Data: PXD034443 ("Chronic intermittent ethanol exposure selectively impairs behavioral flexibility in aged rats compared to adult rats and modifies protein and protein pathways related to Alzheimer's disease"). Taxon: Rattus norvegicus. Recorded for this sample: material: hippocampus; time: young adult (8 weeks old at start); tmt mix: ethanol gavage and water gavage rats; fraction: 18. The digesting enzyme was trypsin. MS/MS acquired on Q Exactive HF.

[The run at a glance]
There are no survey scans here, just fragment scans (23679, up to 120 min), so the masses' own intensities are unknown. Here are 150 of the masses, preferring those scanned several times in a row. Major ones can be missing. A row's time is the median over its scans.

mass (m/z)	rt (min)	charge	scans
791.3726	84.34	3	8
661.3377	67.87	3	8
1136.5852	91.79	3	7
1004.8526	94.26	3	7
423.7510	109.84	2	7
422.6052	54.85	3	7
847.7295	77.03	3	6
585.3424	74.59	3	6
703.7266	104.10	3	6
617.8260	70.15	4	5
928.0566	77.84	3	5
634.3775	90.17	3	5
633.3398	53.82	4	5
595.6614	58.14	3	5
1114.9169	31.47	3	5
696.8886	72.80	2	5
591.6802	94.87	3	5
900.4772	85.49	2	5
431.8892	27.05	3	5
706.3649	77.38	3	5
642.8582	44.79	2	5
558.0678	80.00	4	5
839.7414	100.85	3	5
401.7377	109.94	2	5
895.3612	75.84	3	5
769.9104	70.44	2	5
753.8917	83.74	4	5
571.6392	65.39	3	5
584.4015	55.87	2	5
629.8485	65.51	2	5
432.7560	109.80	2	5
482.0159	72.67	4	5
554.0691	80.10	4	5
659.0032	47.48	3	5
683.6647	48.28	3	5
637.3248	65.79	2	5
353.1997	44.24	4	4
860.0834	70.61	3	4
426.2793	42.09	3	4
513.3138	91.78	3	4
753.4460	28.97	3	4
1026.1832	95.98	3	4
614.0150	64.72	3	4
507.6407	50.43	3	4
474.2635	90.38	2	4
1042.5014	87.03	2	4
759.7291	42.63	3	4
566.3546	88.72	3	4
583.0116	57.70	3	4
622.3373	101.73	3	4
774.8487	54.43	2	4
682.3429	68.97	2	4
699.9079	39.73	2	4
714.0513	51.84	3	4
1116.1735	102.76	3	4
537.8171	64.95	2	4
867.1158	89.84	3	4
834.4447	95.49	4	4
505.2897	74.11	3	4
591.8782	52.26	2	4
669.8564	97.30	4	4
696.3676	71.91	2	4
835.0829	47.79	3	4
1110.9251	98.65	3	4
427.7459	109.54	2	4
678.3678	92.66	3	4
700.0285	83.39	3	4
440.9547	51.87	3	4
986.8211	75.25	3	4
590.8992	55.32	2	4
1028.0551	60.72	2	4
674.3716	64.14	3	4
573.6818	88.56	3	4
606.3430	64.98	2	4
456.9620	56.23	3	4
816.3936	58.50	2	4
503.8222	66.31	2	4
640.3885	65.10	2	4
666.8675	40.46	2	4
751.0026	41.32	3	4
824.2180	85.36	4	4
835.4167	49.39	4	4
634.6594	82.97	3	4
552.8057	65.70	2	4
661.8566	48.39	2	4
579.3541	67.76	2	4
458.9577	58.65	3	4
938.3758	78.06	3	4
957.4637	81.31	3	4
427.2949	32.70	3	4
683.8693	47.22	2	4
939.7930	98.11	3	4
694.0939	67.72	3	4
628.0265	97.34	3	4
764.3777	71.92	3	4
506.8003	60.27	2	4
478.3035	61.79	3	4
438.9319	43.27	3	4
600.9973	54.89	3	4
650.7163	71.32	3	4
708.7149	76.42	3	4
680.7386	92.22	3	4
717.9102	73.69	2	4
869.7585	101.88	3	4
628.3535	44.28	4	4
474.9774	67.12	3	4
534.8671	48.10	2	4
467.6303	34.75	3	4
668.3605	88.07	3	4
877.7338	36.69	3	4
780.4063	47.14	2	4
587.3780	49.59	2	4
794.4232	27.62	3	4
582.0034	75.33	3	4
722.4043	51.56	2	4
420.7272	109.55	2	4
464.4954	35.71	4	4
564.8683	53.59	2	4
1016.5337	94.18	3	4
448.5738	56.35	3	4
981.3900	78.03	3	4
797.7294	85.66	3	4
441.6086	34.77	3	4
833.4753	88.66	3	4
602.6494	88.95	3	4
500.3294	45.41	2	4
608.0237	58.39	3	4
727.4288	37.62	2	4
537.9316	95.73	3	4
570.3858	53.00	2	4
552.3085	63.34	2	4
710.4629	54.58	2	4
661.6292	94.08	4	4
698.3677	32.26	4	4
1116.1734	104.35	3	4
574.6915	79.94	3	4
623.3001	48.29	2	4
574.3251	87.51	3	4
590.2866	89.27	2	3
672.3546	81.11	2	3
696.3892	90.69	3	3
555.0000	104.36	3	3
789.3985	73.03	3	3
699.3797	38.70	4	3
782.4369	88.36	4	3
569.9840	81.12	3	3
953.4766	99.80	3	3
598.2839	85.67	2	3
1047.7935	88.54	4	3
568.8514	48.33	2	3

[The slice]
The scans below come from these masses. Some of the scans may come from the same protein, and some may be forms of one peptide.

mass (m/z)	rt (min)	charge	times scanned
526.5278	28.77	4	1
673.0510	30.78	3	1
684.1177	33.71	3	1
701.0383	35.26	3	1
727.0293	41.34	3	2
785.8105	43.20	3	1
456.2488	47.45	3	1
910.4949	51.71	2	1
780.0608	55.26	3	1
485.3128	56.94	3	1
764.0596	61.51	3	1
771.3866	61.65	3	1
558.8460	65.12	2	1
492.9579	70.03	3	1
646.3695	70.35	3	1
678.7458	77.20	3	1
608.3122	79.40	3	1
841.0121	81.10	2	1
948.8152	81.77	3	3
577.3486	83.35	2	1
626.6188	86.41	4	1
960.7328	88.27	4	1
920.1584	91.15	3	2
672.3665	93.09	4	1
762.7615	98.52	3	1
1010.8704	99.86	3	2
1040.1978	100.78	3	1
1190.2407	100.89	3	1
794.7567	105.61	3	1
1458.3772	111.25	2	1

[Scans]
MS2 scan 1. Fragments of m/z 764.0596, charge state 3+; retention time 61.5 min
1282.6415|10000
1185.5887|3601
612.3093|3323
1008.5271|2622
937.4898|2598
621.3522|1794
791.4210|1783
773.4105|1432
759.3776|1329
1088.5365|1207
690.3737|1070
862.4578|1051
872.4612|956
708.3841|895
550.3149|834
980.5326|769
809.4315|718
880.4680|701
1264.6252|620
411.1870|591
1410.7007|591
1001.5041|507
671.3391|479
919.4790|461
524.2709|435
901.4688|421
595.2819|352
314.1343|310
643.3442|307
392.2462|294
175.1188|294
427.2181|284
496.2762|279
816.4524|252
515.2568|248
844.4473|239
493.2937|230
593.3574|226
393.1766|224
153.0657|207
Best hit: [+304.2071]-STGASTAGAPPSELFPGPGER
Estimated probability: 99%
From: SRC kinase signaling inhibitor 1 (Srcin1, Q9QXY2)
Fragment assignments:
175.1188	y1
515.2568	y5
612.3093	y6
759.3776	y7
872.4612	y8
1001.5041	y9
1088.5365	y10
1185.5887	y11
1282.6415	y12
1410.7007	y14
392.2462	b1
493.2937	b2
550.3149	b3
621.3522	b4
708.3841	b5
809.4315	b6
880.4680	b7
937.4898	b8
1008.5271	b9
595.2819	y6-NH3
1264.6252	y12-H2O
690.3737	b5-H2O
791.4210	b6-H2O
862.4578	b7-H2O
919.4790	b8-H2O
593.3574	a4
980.5326	a9
314.1343	PSE internal
411.1870	PPSE internal
427.2181	PSEL internal
524.2709	PPSEL internal
671.3391	PPSELF internal

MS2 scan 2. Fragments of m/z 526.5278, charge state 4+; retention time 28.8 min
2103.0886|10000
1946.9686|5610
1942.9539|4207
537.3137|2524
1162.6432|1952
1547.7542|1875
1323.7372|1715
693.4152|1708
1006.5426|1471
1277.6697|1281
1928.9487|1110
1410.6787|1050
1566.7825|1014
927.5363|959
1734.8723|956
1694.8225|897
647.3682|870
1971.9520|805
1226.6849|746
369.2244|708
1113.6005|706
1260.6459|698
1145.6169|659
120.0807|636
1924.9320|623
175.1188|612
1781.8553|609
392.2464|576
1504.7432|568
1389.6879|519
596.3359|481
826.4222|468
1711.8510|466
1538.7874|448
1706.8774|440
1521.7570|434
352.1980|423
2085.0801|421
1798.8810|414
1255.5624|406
Best hit: [+304.2071]-SFGTEDRPTDRPAPPR
Estimated probability: 99%
From: LSM family member 14B (Lsm14b, A0A0G2JZY0)
Fragment assignments:
175.1188	y1
369.2244	y3
537.3137	y5
693.4152	y6
1006.5426	y9
1162.6432	y10
1277.6697	y11
1711.8510	y15
392.2464	b1
596.3359	b3
826.4222	b5
1410.6787	b10
1566.7825	b11
1734.8723	b13
352.1980	y3-NH3
1145.6169	y10-NH3
1260.6459	y11-NH3
1389.6879	y12-NH3
1547.7542	y14-NH3
1694.8225	y15-NH3
1538.7874	a11
1706.8774	a13
2103.0886	parent
120.0807	F immonium

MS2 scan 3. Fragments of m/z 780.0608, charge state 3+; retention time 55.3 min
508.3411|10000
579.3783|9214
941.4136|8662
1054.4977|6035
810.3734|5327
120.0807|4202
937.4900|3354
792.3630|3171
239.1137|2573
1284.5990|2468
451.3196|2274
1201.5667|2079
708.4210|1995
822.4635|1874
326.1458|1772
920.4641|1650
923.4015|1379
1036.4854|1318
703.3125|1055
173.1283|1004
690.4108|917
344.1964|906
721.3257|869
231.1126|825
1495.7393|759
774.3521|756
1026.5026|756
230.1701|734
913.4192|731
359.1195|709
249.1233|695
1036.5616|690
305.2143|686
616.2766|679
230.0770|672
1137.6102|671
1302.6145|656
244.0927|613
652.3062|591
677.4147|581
Best hit: THSPQTSAMLFTVDNEAGK[+304.2071]
Estimated probability: 99%
From: Alanine--tRNA ligase, cytoplasmic (Aars1, P50475)
Fragment assignments:
451.3196	y1
508.3411	y2
579.3783	y3
708.4210	y4
822.4635	y5
937.4900	y6
1036.5616	y7
1137.6102	y8
239.1137	b2
326.1458	b3
652.3062	b6
810.3734	b8
941.4136	b9
1054.4977	b10
1201.5667	b11
1302.6145	b12
690.4108	y4-H2O
920.4641	y6-NH3
721.3257	b7-H2O
792.3630	b8-H2O
923.4015	b9-H2O
1036.4854	b10-H2O
1284.5990	b12-H2O
913.4192	a9
1026.5026	a10
230.0770	DN internal
231.1126	FT-H2O internal
244.0927	NE internal
249.1233	FT internal
359.1195	DNE internal
616.2766	PQTSAM internal
120.0807	F immonium
305.2143	tag ion

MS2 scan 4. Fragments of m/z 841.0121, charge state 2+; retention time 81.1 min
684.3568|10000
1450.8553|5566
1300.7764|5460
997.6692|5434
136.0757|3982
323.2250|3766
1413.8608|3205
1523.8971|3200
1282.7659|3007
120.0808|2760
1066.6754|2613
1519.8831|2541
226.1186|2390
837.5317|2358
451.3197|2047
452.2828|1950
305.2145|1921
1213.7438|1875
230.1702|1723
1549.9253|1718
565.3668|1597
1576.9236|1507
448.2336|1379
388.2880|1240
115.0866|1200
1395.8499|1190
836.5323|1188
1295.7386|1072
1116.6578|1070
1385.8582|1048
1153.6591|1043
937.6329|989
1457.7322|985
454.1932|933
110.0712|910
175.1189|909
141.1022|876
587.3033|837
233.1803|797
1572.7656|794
Best hit: [+304.2071]-FLK[+304.2071]PPGSDVL
Estimated probability: 99%
From: Ketimine reductase mu-crystallin (Crym, Q9QYU4)
Fragment assignments:
587.3033	y6
684.3568	y7
1116.6578	y8
452.2828	b1
565.3668	b2
997.6692	b3
1450.8553	b8
1549.9253	b9
454.1932	PPGSD internal
120.0808	F immonium
305.2145	tag ion

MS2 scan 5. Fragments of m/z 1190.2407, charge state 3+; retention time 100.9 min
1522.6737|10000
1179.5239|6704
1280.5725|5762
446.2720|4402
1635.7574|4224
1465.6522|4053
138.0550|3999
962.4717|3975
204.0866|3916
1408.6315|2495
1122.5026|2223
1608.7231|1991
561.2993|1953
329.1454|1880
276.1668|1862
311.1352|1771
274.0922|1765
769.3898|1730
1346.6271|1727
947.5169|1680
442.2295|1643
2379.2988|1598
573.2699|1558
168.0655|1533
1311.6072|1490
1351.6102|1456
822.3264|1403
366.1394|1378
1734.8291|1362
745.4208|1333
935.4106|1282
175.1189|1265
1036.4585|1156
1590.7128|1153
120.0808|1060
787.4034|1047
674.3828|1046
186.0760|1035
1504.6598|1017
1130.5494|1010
Best hit: EAQLMTLQNTSEFDILVIGGGATGC[+57.0215]GC[+57.0215]ALDAVTR
Estimated probability: 99%
From: Glycerol-3-phosphate dehydrogenase, mitochondrial (Gpd2, P35571)
Fragment assignments:
175.1189	y1
276.1668	y2
446.2720	y4
561.2993	y5
674.3828	y6
745.4208	y7
962.4717	y9
1122.5026	y10
1179.5239	y11
1280.5725	y12
1351.6102	y13
1408.6315	y14
1465.6522	y15
1522.6737	y16
1635.7574	y17
1734.8291	y18
329.1454	b3
442.2295	b4
573.2699	b5
787.4034	b7
1130.5494	b10
1346.6271	b12
1608.7231	b14
1504.6598	y16-H2O
311.1352	b3-H2O
769.3898	b7-H2O
1590.7128	b14-H2O
120.0808	F immonium

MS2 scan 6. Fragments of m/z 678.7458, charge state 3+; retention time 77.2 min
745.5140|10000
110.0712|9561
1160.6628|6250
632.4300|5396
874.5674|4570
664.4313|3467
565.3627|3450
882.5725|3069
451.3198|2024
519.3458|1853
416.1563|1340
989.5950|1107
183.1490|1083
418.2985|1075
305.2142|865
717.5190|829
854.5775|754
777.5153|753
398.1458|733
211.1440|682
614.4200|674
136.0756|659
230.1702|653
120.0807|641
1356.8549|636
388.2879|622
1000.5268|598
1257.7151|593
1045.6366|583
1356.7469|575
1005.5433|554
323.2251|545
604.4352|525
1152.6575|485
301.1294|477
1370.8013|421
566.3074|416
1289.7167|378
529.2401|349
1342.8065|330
Best hit: [+304.2071]-LTLLHYDPIVNK[+304.2071]
Estimated probability: 99%
From: Large ribosomal subunit protein bL33m (Mrpl33, A6HA41)
Fragment assignments:
451.3198	y1
565.3627	y2
664.4313	y3
777.5153	y4
874.5674	y5
989.5950	y6
1152.6575	y7
1289.7167	y8
418.2985	b1
519.3458	b2
632.4300	b3
745.5140	b4
882.5725	b5
1045.6366	b6
1160.6628	b7
1257.7151	b8
1370.8013	b9
614.4200	b3-H2O
604.4352	a3
717.5190	a4
854.5775	a5
1342.8065	a9
183.1490	PI-CO internal
211.1440	PI internal
301.1294	HY internal
416.1563	HYD internal
529.2401	LHYD internal
110.0712	H immonium
136.0756	Y immonium
305.2142	tag ion

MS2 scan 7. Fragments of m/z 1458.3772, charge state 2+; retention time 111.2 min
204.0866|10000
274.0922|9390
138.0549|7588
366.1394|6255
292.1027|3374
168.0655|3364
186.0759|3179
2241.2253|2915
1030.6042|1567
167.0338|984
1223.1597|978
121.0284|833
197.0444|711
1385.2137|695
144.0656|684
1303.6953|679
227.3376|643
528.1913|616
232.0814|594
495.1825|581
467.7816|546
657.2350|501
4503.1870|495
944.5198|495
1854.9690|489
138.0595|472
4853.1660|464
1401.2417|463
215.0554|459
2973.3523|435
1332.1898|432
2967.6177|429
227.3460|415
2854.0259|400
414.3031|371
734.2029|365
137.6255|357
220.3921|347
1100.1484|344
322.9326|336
Best hit: unknown

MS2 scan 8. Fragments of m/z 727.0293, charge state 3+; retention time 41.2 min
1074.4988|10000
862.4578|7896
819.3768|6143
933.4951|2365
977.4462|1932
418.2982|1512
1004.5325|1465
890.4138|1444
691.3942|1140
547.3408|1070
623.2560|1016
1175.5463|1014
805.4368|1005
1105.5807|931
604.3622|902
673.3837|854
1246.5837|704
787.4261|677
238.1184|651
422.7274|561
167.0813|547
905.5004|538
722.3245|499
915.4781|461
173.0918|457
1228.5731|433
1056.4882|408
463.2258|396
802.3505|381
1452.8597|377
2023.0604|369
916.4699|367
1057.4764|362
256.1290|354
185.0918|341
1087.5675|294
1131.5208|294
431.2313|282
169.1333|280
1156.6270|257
Best hit: [+304.2071]-IEGSNGAATPSAPVC[+57.0215]GSGSR
Estimated probability: 99%
From: SRC kinase signaling inhibitor 1 (Srcin1, Q9QXY2)
Fragment assignments:
463.2258	y5
623.2560	y6
722.3245	y7
819.3768	y8
890.4138	y9
977.4462	y10
1074.4988	y11
1175.5463	y12
1246.5837	y13
418.2982	b1
547.3408	b2
604.3622	b3
691.3942	b4
805.4368	b5
862.4578	b6
933.4951	b7
1004.5325	b8
1105.5807	b9
802.3505	y8-NH3
1056.4882	y11-H2O
1057.4764	y11-NH3
1228.5731	y13-H2O
673.3837	b4-H2O
787.4261	b5-H2O
915.4781	b7-H2O
916.4699	b7-NH3
1087.5675	b9-H2O
905.5004	a7
167.0813	PS-H2O internal
173.0918	AT internal
185.0918	PS internal
238.1184	PSA-H2O internal
256.1290	PSA internal

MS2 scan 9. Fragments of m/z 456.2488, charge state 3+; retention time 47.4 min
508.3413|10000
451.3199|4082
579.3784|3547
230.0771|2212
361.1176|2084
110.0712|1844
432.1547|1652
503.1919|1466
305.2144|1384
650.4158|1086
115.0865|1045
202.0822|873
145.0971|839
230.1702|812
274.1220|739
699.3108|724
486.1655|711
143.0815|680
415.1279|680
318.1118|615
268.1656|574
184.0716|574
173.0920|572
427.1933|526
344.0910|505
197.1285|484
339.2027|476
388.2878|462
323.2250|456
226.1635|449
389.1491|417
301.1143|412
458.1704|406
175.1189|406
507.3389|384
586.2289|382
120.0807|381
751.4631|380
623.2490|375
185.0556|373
Best hit: none found

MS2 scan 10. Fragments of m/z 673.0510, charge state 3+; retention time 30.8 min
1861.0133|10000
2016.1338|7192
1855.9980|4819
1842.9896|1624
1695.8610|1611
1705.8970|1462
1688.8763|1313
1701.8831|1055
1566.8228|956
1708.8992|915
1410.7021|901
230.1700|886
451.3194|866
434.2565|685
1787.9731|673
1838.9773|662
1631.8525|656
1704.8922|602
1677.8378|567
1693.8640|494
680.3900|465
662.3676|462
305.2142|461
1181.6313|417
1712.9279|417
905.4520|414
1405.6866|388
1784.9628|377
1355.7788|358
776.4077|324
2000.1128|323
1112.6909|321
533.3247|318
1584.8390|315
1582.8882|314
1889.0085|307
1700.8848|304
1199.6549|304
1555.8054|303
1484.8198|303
Best hit: [+304.2071]-EVENEK[+304.2071]NDK[+304.2071]
Estimated probability: 90%
From: ELKS/Rab6-interacting/CAST family member 1 (Erc1, Q811U3) (or a close relative)
Fragment assignments:
451.3194	y1
680.3900	y3
1112.6909	y4
1355.7788	y6
1484.8198	y7
434.2565	b1
533.3247	b2
662.3676	b3
776.4077	b4
905.4520	b5
1566.8228	b8
305.2142	tag ion

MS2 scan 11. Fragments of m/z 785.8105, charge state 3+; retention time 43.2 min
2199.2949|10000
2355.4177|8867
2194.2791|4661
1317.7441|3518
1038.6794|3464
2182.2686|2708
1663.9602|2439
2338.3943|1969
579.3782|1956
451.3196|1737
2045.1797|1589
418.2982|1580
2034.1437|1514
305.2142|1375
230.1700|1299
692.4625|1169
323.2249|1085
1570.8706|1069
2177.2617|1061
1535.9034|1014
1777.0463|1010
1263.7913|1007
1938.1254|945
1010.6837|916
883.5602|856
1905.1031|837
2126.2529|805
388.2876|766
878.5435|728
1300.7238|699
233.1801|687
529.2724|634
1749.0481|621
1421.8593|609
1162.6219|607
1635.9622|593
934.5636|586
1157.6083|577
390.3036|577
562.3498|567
Best hit: [+304.2071]-ITSK[+304.2071]PQGTNQIQK[+304.2071]
Estimated probability: 99%
From: Splicing factor, arginine/serine-rich 14 (Predicted) (Sugp2, A6KA71)
Fragment assignments:
451.3196	y1
579.3782	y2
692.4625	y3
934.5636	y5
1317.7441	y9
1938.1254	y12
418.2982	b1
1038.6794	b4
1263.7913	b6
1421.8593	b8
1535.9034	b9
1663.9602	b10
1777.0463	b11
1905.1031	b12
562.3498	y2-NH3
1300.7238	y9-NH3
390.3036	a1
1010.6837	a4
1635.9622	a10
1749.0481	a11
2355.4177	parent
305.2142	tag ion

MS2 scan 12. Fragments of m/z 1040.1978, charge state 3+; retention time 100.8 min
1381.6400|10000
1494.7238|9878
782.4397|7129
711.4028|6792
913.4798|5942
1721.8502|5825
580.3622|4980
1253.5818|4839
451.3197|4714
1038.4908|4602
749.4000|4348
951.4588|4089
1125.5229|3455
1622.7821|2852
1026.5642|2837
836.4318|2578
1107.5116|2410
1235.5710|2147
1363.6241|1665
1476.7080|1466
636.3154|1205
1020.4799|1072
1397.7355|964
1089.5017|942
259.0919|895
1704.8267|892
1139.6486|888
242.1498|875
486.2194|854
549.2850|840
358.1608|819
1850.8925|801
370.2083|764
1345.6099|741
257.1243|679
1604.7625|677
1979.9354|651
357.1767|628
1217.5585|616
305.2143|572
Best hit: [+304.2071]-EDSLSDSSQQLQVEELLMAMEK[+304.2071]
Estimated probability: 99%
From: ELKS/Rab6-interacting/CAST family member 1 (Erc1, Q811U3)
Fragment assignments:
451.3197	y1
580.3622	y2
711.4028	y3
782.4397	y4
913.4798	y5
1026.5642	y6
1139.6486	y7
1397.7355	y9
549.2850	b2
636.3154	b3
749.4000	b4
836.4318	b5
951.4588	b6
1038.4908	b7
1125.5229	b8
1253.5818	b9
1381.6400	b10
1494.7238	b11
1622.7821	b12
1721.8502	b13
1850.8925	b14
1979.9354	b15
1020.4799	b7-H2O
1107.5116	b8-H2O
1235.5710	b9-H2O
1363.6241	b10-H2O
1476.7080	b11-H2O
1604.7625	b12-H2O
1704.8267	b13-NH3
242.1498	QL internal
257.1243	QQ internal
259.0919	EE internal
357.1767	QVE internal
358.1608	VEE internal
370.2083	QQL internal
486.2194	QVEE internal
305.2143	tag ion

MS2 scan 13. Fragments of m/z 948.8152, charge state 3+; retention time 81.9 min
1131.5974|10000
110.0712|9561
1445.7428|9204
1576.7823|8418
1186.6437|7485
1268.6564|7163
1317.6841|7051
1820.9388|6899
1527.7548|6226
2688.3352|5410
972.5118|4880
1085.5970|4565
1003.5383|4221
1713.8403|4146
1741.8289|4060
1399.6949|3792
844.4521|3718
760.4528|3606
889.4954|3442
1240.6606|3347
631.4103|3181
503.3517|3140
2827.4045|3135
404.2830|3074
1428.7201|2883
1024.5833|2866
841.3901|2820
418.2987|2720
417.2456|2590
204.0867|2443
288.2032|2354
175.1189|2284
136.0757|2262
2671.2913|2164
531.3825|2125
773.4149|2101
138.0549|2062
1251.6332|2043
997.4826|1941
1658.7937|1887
Best hit: [+304.2071]-VVQEENQHMQMTIQALQDELR
Estimated probability: 99%
From: ELKS/Rab6-interacting/CAST family member 1 (Erc1, Q811U3)
Fragment assignments:
175.1189	y1
288.2032	y2
417.2456	y3
773.4149	y6
844.4521	y7
972.5118	y8
1085.5970	y9
1186.6437	y10
1317.6841	y11
1445.7428	y12
1576.7823	y13
1713.8403	y14
404.2830	b1
503.3517	b2
631.4103	b3
760.4528	b4
889.4954	b5
1003.5383	b6
1131.5974	b7
1268.6564	b8
1399.6949	b9
1527.7548	b10
1658.7937	b11
1428.7201	y12-NH3
1251.6332	b8-NH3
1741.8289	b12-H2O
1240.6606	a8
110.0712	H immonium

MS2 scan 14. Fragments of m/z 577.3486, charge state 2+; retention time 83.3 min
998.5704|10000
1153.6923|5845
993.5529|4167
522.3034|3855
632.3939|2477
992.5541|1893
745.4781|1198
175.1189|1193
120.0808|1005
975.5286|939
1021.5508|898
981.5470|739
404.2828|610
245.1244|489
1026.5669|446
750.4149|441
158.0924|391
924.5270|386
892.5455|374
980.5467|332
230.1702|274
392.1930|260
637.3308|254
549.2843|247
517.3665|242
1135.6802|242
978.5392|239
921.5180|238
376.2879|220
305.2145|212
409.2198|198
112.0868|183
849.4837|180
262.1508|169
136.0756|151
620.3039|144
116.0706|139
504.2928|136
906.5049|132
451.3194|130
Best hit: [+304.2071]-VLDLFSR
Estimated probability: 99%
From: N-acetyltransferase family 8 member 2 (Nat8f2, P85118)
Fragment assignments:
175.1189	y1
262.1508	y2
409.2198	y3
522.3034	y4
637.3308	y5
750.4149	y6
404.2828	b1
517.3665	b2
632.3939	b3
745.4781	b4
892.5455	b5
158.0924	y1-NH3
245.1244	y2-NH3
392.1930	y3-NH3
504.2928	y4-H2O
620.3039	y5-NH3
376.2879	a1
1153.6923	parent
112.0868	R-NH3 immonium
120.0808	F immonium
305.2145	tag ion

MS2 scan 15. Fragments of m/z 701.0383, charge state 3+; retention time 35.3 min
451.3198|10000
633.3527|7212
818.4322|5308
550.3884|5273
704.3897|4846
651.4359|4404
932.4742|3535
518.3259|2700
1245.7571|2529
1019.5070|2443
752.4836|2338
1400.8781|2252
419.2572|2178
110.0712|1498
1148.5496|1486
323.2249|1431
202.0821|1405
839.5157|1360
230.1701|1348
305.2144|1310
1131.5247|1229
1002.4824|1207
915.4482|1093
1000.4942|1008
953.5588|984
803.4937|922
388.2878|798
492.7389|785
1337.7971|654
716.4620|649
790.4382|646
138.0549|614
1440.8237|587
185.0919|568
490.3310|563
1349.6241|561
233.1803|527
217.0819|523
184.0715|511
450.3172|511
Best hit: [+304.2071]-NVDANNSENSTTVK[+304.2071]
Estimated probability: 99%
From: Bridge-like lipid transfer protein family member 1 (Bltp1, F1LVK0)
Fragment assignments:
451.3198	y1
550.3884	y2
651.4359	y3
752.4836	y4
839.5157	y5
953.5588	y6
419.2572	b1
518.3259	b2
633.3527	b3
704.3897	b4
818.4322	b5
932.4742	b6
1019.5070	b7
1148.5496	b8
1349.6241	b10
915.4482	b6-NH3
1002.4824	b7-NH3
1131.5247	b8-NH3
490.3310	a2
790.4382	a5
184.0715	NS-H2O internal
202.0821	NS internal
217.0819	SE internal
305.2144	tag ion

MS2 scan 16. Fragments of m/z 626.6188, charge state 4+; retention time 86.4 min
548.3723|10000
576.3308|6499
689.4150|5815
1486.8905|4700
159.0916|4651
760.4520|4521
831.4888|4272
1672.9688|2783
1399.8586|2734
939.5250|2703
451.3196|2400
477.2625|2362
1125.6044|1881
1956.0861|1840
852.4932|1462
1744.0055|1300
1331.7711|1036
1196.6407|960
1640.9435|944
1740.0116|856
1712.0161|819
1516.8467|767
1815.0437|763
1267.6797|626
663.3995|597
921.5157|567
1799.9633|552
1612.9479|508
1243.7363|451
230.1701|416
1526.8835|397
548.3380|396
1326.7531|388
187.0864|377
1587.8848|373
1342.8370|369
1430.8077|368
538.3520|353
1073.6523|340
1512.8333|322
Best hit: [+304.2071]-GDVLAAWSGIRPLVTDPK[+304.2071]
Estimated probability: 99%
From: Glycerol-3-phosphate dehydrogenase, mitochondrial (Gpd2, P35571)
Fragment assignments:
451.3196	y1
548.3723	y2
663.3995	y3
1073.6523	y7
1342.8370	y9
1399.8586	y10
1486.8905	y11
1672.9688	y12
1744.0055	y13
1815.0437	y14
477.2625	b2
576.3308	b3
689.4150	b4
760.4520	b5
831.4888	b6
1430.8077	b11
1640.9435	b13
1740.0116	b14
1956.0861	b16
548.3380	a3
1612.9479	a13
1712.0161	a14
159.0916	W immonium

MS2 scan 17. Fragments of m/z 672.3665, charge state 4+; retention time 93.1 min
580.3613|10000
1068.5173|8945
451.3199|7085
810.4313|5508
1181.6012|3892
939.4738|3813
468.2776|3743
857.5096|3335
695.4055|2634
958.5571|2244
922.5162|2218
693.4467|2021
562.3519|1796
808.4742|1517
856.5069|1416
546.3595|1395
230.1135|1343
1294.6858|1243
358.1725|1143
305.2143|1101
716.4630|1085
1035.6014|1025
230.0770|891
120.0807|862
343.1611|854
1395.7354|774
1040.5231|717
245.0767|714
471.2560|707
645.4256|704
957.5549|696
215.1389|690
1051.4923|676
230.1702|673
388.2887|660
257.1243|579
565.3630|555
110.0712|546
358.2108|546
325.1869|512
Best hit: [+304.2071]-YLNDEELITQQLNDLEK[+304.2071]
Estimated probability: 99%
From: SRC kinase signaling inhibitor 1 (Srcin1, Q9QXY2)
Fragment assignments:
451.3199	y1
580.3613	y2
693.4467	y3
808.4742	y4
922.5162	y5
1035.6014	y6
468.2776	b1
695.4055	b3
810.4313	b4
939.4738	b5
1068.5173	b6
1181.6012	b7
1294.6858	b8
1395.7354	b9
562.3519	y2-H2O
1051.4923	b6-NH3
1040.5231	a6
215.1389	IT internal
230.0770	ND internal
230.1135	TQ internal
245.0767	DE internal
257.1243	QQ internal
343.1611	LND internal
358.1725	TQQ internal
471.2560	ITQQ internal
305.2143	tag ion

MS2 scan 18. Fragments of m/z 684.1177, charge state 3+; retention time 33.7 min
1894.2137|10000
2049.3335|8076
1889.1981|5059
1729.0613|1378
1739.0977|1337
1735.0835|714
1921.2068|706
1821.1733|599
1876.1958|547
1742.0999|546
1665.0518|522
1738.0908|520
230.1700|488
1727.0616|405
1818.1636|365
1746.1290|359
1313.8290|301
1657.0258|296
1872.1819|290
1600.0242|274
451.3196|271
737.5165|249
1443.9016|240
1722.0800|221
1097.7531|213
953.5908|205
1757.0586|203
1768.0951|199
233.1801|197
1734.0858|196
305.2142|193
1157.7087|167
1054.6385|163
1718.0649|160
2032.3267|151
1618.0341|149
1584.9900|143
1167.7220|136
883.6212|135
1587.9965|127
Best hit: [+304.2071]-K[+304.2071]SETLK[+304.2071]K[+304.2071]
Estimated probability: 90%
From: Alanine--tRNA ligase, cytoplasmic (Aars1, P50475)
Fragment assignments:
451.3196	y1
883.6212	y2
1097.7531	y4
1313.8290	y6
737.5165	b1
953.5908	b3
1054.6385	b4
1167.7220	b5
1600.0242	b6
305.2142	tag ion

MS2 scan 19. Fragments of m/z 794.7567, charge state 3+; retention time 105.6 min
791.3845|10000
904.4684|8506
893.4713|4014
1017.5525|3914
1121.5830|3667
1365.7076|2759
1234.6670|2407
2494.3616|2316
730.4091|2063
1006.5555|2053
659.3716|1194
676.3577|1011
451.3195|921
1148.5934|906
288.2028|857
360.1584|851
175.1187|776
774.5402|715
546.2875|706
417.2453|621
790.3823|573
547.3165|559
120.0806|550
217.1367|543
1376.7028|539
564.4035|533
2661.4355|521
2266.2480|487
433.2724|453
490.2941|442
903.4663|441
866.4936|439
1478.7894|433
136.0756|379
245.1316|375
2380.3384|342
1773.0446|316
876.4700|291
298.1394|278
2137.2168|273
Best hit: [+304.2071]-GAGGEDLIMLDIYAIEELR
Estimated probability: 99%
From: Alanine--tRNA ligase, cytoplasmic (Aars1, P50475)
Fragment assignments:
175.1187	y1
288.2028	y2
417.2453	y3
546.2875	y4
659.3716	y5
730.4091	y6
893.4713	y7
1006.5555	y8
1121.5830	y9
1234.6670	y10
1365.7076	y11
1478.7894	y12
433.2724	b2
490.2941	b3
547.3165	b4
676.3577	b5
791.3845	b6
904.4684	b7
1017.5525	b8
1148.5934	b9
1376.7028	b11
876.4700	a7
217.1367	IM-CO internal
245.1316	IM internal
360.1584	MLD internal
136.0756	Y immonium

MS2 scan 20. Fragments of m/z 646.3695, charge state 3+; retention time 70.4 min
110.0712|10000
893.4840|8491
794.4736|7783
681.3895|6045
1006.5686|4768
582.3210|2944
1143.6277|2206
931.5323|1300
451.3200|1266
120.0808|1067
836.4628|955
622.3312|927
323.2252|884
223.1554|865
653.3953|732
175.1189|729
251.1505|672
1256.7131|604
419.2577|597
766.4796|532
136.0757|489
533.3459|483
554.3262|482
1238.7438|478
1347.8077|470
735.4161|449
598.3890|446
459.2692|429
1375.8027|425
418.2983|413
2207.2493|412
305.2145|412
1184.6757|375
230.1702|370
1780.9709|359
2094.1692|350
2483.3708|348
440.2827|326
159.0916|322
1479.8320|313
Best hit: [+304.2071]-GGYVLHIGTIYGNLR
Estimated probability: 99%
From: Alanine--tRNA ligase, cytoplasmic (Aars1, P50475)
Fragment assignments:
175.1189	y1
459.2692	y4
622.3312	y5
735.4161	y6
836.4628	y7
893.4840	y8
1006.5686	y9
1143.6277	y10
1256.7131	y11
419.2577	b2
582.3210	b3
681.3895	b4
794.4736	b5
931.5323	b6
1184.6757	b9-H2O
554.3262	a3
653.3953	a4
766.4796	a5
223.1554	LH-CO internal
251.1505	LH internal
110.0712	H immonium
136.0757	Y immonium
305.2145	tag ion

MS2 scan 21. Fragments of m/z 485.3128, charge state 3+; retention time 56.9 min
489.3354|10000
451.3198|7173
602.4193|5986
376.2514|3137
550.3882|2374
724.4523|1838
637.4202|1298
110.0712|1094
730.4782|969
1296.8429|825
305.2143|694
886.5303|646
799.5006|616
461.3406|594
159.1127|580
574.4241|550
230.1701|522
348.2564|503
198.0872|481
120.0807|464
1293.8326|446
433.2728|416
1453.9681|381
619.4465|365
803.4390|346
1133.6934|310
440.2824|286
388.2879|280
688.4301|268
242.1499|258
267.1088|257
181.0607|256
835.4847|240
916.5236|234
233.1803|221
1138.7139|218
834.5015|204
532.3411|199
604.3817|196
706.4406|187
Best hit: [+304.2071]-ALLQSSVK[+304.2071]
Estimated probability: 99%
From: Coiled-coil domain-containing protein 91 (Ccdc91, Q6AY97)
Fragment assignments:
451.3198	y1
550.3882	y2
637.4202	y3
724.4523	y4
376.2514	b1
489.3354	b2
602.4193	b3
730.4782	b4
706.4406	y4-H2O
834.5015	y5-H2O
835.4847	y5-NH3
799.5006	b5-H2O
886.5303	b6-H2O
348.2564	a1
461.3406	a2
574.4241	a3
242.1499	LQ internal
305.2143	tag ion

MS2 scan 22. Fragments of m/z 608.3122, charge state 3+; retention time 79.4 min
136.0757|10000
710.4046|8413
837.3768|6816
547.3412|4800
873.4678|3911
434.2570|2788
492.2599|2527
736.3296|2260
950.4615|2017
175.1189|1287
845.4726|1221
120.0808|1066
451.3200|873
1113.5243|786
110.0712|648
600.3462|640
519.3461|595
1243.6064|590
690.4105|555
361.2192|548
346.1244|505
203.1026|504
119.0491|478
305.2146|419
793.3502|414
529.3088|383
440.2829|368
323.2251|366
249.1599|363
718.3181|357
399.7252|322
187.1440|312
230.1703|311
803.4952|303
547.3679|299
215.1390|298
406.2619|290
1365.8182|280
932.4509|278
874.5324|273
Best hit: [+304.2071]-EIYYITEDMSVR
Estimated probability: 99%
From: Bridge-like lipid transfer protein family member 1 (Bltp1, F1LVK0)
Fragment assignments:
175.1189	y1
361.2192	y3
492.2599	y4
736.3296	y6
837.3768	y7
950.4615	y8
1113.5243	y9
434.2570	b1
547.3412	b2
710.4046	b3
873.4678	b4
718.3181	y6-H2O
932.4509	y8-H2O
406.2619	a1
519.3461	a2
845.4726	a4
187.1440	IT-CO internal
215.1390	IT internal
346.1244	TED internal
136.0757	Y immonium
305.2146	tag ion

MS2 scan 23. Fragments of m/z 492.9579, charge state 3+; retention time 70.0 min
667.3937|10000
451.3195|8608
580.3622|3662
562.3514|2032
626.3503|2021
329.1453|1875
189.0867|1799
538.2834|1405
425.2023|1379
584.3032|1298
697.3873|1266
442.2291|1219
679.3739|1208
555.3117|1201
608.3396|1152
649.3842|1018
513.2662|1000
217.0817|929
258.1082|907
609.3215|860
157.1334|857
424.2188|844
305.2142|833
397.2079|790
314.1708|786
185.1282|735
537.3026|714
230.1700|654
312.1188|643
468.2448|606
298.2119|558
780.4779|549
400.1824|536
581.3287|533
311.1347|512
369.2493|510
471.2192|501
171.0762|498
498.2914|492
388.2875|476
Best hit: QEALLAAISEK[+304.2071]
Estimated probability: 99%
From: ELKS/Rab6-interacting/CAST family member 1 (Erc1, Q811U3) (or a close relative)
Fragment assignments:
451.3195	y1
580.3622	y2
667.3937	y3
780.4779	y4
258.1082	b2
329.1453	b3
442.2291	b4
555.3117	b5
626.3503	b6
697.3873	b7
562.3514	y2-H2O
649.3842	y3-H2O
311.1347	b3-H2O
312.1188	b3-NH3
424.2188	b4-H2O
425.2023	b4-NH3
537.3026	b5-H2O
538.2834	b5-NH3
608.3396	b6-H2O
609.3215	b6-NH3
679.3739	b7-H2O
157.1334	AL-CO internal
185.1282	AL internal
189.0867	SE-CO internal
217.0817	SE internal
298.2119	ALL internal
314.1708	EAL internal
369.2493	ALLA internal
305.2142	tag ion

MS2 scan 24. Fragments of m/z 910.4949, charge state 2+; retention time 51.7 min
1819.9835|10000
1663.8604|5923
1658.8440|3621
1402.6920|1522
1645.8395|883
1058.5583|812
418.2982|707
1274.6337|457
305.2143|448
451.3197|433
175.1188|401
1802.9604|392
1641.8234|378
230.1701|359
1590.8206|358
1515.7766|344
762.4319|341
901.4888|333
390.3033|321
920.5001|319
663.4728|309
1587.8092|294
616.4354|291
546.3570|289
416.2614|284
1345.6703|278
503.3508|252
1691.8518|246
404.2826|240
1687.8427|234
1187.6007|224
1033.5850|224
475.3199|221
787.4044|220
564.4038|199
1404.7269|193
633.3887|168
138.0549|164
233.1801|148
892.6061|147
Best hit: [+304.2071]-LGASEGTINQEIQR
Estimated probability: 99%
From: Bridge-like lipid transfer protein family member 1 (Bltp1, F1LVK0)
Fragment assignments:
175.1188	y1
416.2614	y3
787.4044	y6
1058.5583	y9
1187.6007	y10
1274.6337	y11
1345.6703	y12
1402.6920	y13
418.2982	b1
475.3199	b2
546.3570	b3
633.3887	b4
762.4319	b5
920.5001	b7
1033.5850	b8
1404.7269	b11
390.3033	a1
901.4888	parent-H2O++
1819.9835	parent
305.2143	tag ion

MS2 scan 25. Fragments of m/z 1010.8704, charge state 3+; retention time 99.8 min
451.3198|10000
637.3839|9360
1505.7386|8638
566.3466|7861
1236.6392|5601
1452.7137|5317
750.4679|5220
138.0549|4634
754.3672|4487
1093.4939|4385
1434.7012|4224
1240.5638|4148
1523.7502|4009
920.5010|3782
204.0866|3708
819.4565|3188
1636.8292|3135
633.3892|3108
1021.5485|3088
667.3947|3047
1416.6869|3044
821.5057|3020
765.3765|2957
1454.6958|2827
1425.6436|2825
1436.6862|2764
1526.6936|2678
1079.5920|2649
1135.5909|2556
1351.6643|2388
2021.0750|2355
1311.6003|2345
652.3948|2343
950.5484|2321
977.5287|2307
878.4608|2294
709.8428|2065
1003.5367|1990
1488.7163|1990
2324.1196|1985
Best hit: [+304.2071]-SLQADTTNTDTALTTLEEALADK[+304.2071]
Estimated probability: 99%
From: ELKS/Rab6-interacting/CAST family member 1 (Erc1, Q811U3)
Fragment assignments:
451.3198	y1
566.3466	y2
637.3839	y3
750.4679	y4
821.5057	y5
950.5484	y6
1079.5920	y7
633.3892	b3
819.4565	b5
920.5010	b6
1021.5485	b7
1135.5909	b8
1236.6392	b9
1351.6643	b10
1452.7137	b11
1523.7502	b12
1636.8292	b13
1003.5367	b7-H2O
1434.7012	b11-H2O
1505.7386	b12-H2O

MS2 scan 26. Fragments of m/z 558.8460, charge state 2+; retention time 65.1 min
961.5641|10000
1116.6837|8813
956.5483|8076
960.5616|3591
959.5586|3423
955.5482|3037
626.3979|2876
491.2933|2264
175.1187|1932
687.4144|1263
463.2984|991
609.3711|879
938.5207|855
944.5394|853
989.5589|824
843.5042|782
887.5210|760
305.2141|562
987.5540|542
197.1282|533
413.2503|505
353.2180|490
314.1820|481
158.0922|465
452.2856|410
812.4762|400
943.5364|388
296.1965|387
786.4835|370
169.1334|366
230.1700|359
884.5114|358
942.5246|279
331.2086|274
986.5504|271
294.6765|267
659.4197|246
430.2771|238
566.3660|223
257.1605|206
Best hit: [+304.2071]-WPVVGVR
Estimated probability: 99%
From: Glycerol-3-phosphate dehydrogenase, mitochondrial (Gpd2, P35571)
Fragment assignments:
175.1187	y1
331.2086	y3
430.2771	y4
626.3979	y6
491.2933	b1
687.4144	b3
786.4835	b4
843.5042	b5
158.0922	y1-NH3
257.1605	y2-NH3
314.1820	y3-NH3
413.2503	y4-NH3
609.3711	y6-NH3
463.2984	a1
659.4197	a3
1116.6837	parent
296.1965	PVV internal
353.2180	PVVG internal
452.2856	PVVGV internal
305.2141	tag ion

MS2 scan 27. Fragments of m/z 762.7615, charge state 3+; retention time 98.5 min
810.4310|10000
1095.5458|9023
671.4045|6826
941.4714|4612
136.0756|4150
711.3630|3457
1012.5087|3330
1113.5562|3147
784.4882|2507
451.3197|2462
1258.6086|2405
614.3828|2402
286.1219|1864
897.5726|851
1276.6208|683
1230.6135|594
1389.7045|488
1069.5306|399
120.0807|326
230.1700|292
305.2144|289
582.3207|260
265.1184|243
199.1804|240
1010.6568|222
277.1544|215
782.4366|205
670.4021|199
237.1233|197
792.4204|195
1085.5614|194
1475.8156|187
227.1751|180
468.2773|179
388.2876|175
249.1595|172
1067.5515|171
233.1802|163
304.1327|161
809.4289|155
Best hit: [+304.2071]-YNEVMATYLLLGYK[+304.2071]
Estimated probability: 99%
From: Serine/threonine-protein kinase MARK2 (Mark2, A0A8I5Y7M0)
Fragment assignments:
451.3197	y1
614.3828	y2
671.4045	y3
784.4882	y4
897.5726	y5
1010.6568	y6
468.2773	b1
582.3207	b2
711.3630	b3
810.4310	b4
941.4714	b5
1012.5087	b6
1113.5562	b7
1276.6208	b8
1389.7045	b9
792.4204	b4-H2O
1095.5458	b7-H2O
1258.6086	b8-H2O
782.4366	a4
1085.5614	a7
199.1804	LL-CO internal
227.1751	LL internal
237.1233	TY-CO internal
249.1595	YL-CO internal
265.1184	TY internal
277.1544	YL internal
286.1219	MAT-H2O internal
304.1327	MAT internal
136.0756	Y immonium
305.2144	tag ion

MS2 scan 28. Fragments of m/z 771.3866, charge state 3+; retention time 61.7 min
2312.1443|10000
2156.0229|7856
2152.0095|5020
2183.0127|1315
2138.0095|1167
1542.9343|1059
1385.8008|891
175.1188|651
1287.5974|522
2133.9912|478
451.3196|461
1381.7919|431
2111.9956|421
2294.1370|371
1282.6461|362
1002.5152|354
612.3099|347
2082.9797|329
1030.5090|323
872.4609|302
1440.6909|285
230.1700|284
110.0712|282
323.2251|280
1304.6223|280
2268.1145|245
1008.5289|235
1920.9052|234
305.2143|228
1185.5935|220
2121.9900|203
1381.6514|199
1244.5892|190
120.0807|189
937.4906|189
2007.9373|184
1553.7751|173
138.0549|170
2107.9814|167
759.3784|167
Best hit: [+304.2071]-STGASTAGAPPSELFPGPGER with a sodium ion in place of a proton (+21.982 Da); the site is not settled
Estimated probability: 40%
From: SRC kinase signaling inhibitor 1 (Srcin1, Q9QXY2), if the peptide is right
Fragment assignments:
175.1188	y1
612.3099	y6
759.3784	y7
872.4609	y8
1304.6223	y12
1920.9052	y20
937.4906	b8
1008.5289	b9
1440.6909	b13
1553.7751	b14
1287.5974	y12-NH3
2312.1443	parent
120.0807	F immonium
305.2143	tag ion

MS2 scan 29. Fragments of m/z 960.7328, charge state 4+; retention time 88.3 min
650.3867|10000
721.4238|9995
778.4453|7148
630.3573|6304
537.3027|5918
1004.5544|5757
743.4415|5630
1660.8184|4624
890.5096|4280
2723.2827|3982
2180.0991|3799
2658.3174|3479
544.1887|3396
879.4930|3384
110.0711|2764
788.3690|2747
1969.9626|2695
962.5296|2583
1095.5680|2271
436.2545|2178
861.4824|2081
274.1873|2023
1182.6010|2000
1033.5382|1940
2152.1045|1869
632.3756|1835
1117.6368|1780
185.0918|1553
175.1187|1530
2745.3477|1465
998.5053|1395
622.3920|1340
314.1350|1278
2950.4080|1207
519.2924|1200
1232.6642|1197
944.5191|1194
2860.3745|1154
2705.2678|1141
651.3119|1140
Best hit: [+304.2071]-MTIAGTTDSPTDVTHHPIPSEDDINFILNEVR
Estimated probability: 99%
From: Glycerol-3-phosphate dehydrogenase, mitochondrial (Gpd2, P35571)
Fragment assignments:
175.1187	y1
274.1873	y2
630.3573	y5
743.4415	y6
890.5096	y7
1004.5544	y8
1117.6368	y9
1232.6642	y10
1660.8184	y14
2658.3174	y23
2745.3477	y24
2860.3745	y25
436.2545	b1
537.3027	b2
650.3867	b3
721.4238	b4
778.4453	b5
879.4930	b6
1095.5680	b8
1182.6010	b9
1969.9626	b16
2180.0991	b18
2723.2827	b23
2950.4080	b25
519.2924	b2-H2O
632.3756	b3-H2O
861.4824	b6-H2O
962.5296	b7-H2O
2705.2678	b23-H2O
622.3920	a3
2152.1045	a18
185.0918	SP internal
314.1350	PTD internal
544.1887	PSEDD internal
651.3119	PTDVTH internal
110.0711	H immonium

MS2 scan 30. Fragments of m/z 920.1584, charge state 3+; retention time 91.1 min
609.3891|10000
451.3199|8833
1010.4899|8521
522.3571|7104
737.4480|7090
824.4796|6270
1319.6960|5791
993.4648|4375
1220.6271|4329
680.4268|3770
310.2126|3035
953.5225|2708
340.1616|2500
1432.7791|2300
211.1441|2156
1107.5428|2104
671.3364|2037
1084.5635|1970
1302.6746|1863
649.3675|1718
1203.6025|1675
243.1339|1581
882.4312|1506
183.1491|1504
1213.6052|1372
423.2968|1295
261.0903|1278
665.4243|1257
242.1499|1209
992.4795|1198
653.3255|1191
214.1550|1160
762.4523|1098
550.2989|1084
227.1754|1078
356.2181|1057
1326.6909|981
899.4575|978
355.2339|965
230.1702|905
Best hit: QLIDSNPNQPLVILEMESGASAK[+304.2071]
Estimated probability: 99%
From: Alanine--tRNA ligase, cytoplasmic (Aars1, P50475)
Fragment assignments:
451.3199	y1
522.3571	y2
609.3891	y3
680.4268	y4
737.4480	y5
824.4796	y6
953.5225	y7
1084.5635	y8
1213.6052	y9
1326.6909	y10
242.1499	b2
355.2339	b3
671.3364	b6
882.4312	b8
1010.4899	b9
1107.5428	b10
1220.6271	b11
1319.6960	b12
1432.7791	b13
653.3255	b6-H2O
992.4795	b9-H2O
993.4648	b9-NH3
1203.6025	b11-NH3
1302.6746	b12-NH3
214.1550	a2
183.1491	PL-CO internal
211.1441	PL internal
227.1754	LI internal
243.1339	LE internal
261.0903	EM internal
310.2126	PLV internal
340.1616	PNQ internal
356.2181	ILE internal
423.2968	PLVI internal
550.2989	PNQPL internal
649.3675	PNQPLV internal
665.4243	PLVILE internal

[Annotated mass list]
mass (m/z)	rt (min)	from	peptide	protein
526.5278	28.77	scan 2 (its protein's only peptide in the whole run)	[+304.2071]-SFGTEDRPTDRPAPPR	Lsm14b (rests on one peptide)
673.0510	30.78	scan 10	[+304.2071]-EVENEK[+304.2071]NDK[+304.2071]	Erc1 (or a close relative)
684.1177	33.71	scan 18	[+304.2071]-K[+304.2071]SETLK[+304.2071]K[+304.2071]	Aars1
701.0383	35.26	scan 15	[+304.2071]-NVDANNSENSTTVK[+304.2071]	Bltp1
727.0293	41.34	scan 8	[+304.2071]-IEGSNGAATPSAPVC[+57.0215]GSGSR	Srcin1
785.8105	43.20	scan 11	[+304.2071]-ITSK[+304.2071]PQGTNQIQK[+304.2071]	Sugp2
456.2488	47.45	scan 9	unassigned	-
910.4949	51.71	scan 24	[+304.2071]-LGASEGTINQEIQR	Bltp1
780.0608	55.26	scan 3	THSPQTSAMLFTVDNEAGK[+304.2071]	Aars1
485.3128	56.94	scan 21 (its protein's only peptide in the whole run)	[+304.2071]-ALLQSSVK[+304.2071]	Ccdc91 (rests on one peptide)
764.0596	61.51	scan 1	[+304.2071]-STGASTAGAPPSELFPGPGER	Srcin1
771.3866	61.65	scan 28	[+304.2071]-STGASTAGAPPSELFPGPGER plus a sodium ion in place of a proton (+21.982 Da), site not determined (only a guess)	Srcin1, if the peptide is right
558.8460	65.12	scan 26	[+304.2071]-WPVVGVR	Gpd2
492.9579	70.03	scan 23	QEALLAAISEK[+304.2071]	Erc1 (or a close relative)
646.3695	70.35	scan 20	[+304.2071]-GGYVLHIGTIYGNLR	Aars1
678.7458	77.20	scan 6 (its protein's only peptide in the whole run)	[+304.2071]-LTLLHYDPIVNK[+304.2071]	Mrpl33 (rests on one peptide)
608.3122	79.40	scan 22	[+304.2071]-EIYYITEDMSVR	Bltp1
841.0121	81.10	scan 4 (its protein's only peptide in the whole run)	[+304.2071]-FLK[+304.2071]PPGSDVL	Crym (rests on one peptide)
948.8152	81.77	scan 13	[+304.2071]-VVQEENQHMQMTIQALQDELR	Erc1
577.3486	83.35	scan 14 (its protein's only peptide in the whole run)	[+304.2071]-VLDLFSR	Nat8f2 (rests on one peptide)
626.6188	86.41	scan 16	[+304.2071]-GDVLAAWSGIRPLVTDPK[+304.2071]	Gpd2
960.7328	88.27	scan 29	[+304.2071]-MTIAGTTDSPTDVTHHPIPSEDDINFILNEVR	Gpd2
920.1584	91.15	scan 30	QLIDSNPNQPLVILEMESGASAK[+304.2071]	Aars1
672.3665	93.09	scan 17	[+304.2071]-YLNDEELITQQLNDLEK[+304.2071]	Srcin1
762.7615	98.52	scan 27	[+304.2071]-YNEVMATYLLLGYK[+304.2071]	Mark2
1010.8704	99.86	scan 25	[+304.2071]-SLQADTTNTDTALTTLEEALADK[+304.2071]	Erc1
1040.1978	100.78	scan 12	[+304.2071]-EDSLSDSSQQLQVEELLMAMEK[+304.2071]	Erc1
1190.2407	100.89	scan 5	EAQLMTLQNTSEFDILVIGGGATGC[+57.0215]GC[+57.0215]ALDAVTR	Gpd2
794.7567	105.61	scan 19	[+304.2071]-GAGGEDLIMLDIYAIEELR	Aars1
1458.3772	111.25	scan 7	unassigned	-

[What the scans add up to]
- Scans 1, 8 and 17: 3 peptides of SRC kinase signaling inhibitor 1 (Srcin1, Q9QXY2). These scans cover residues 563-583, 634-653 and 756-772 of its 1197 residues. Scan 28 may belong here too.
- Scans 3, 18, 19, 20 and 30: 5 peptides of Alanine--tRNA ligase, cytoplasmic (Aars1, P50475). These scans cover residues 456-474, 570-584, 766-772, 847-869 and 880-898 of its 968 residues.
- Scans 5, 16, 26 and 29: 4 peptides of Glycerol-3-phosphate dehydrogenase, mitochondrial (Gpd2, P35571). These scans cover residues 58-91, 349-380, 392-409 and 519-525 of its 727 residues.
- Scans 10, 12, 13, 23 and 25: 5 peptides of ELKS/Rab6-interacting/CAST family member 1 (Erc1, Q811U3). These scans cover residues 217-237, 575-597, 739-747, 794-815 and 860-870 of its 948 residues. 2 of the peptides could also come from a close relative.
- Scans 15, 22 and 24: 3 peptides of Bridge-like lipid transfer protein family member 1 (Bltp1, F1LVK0). These scans cover residues 87-98, 3609-3622 and 4812-4825 of its 5042 residues.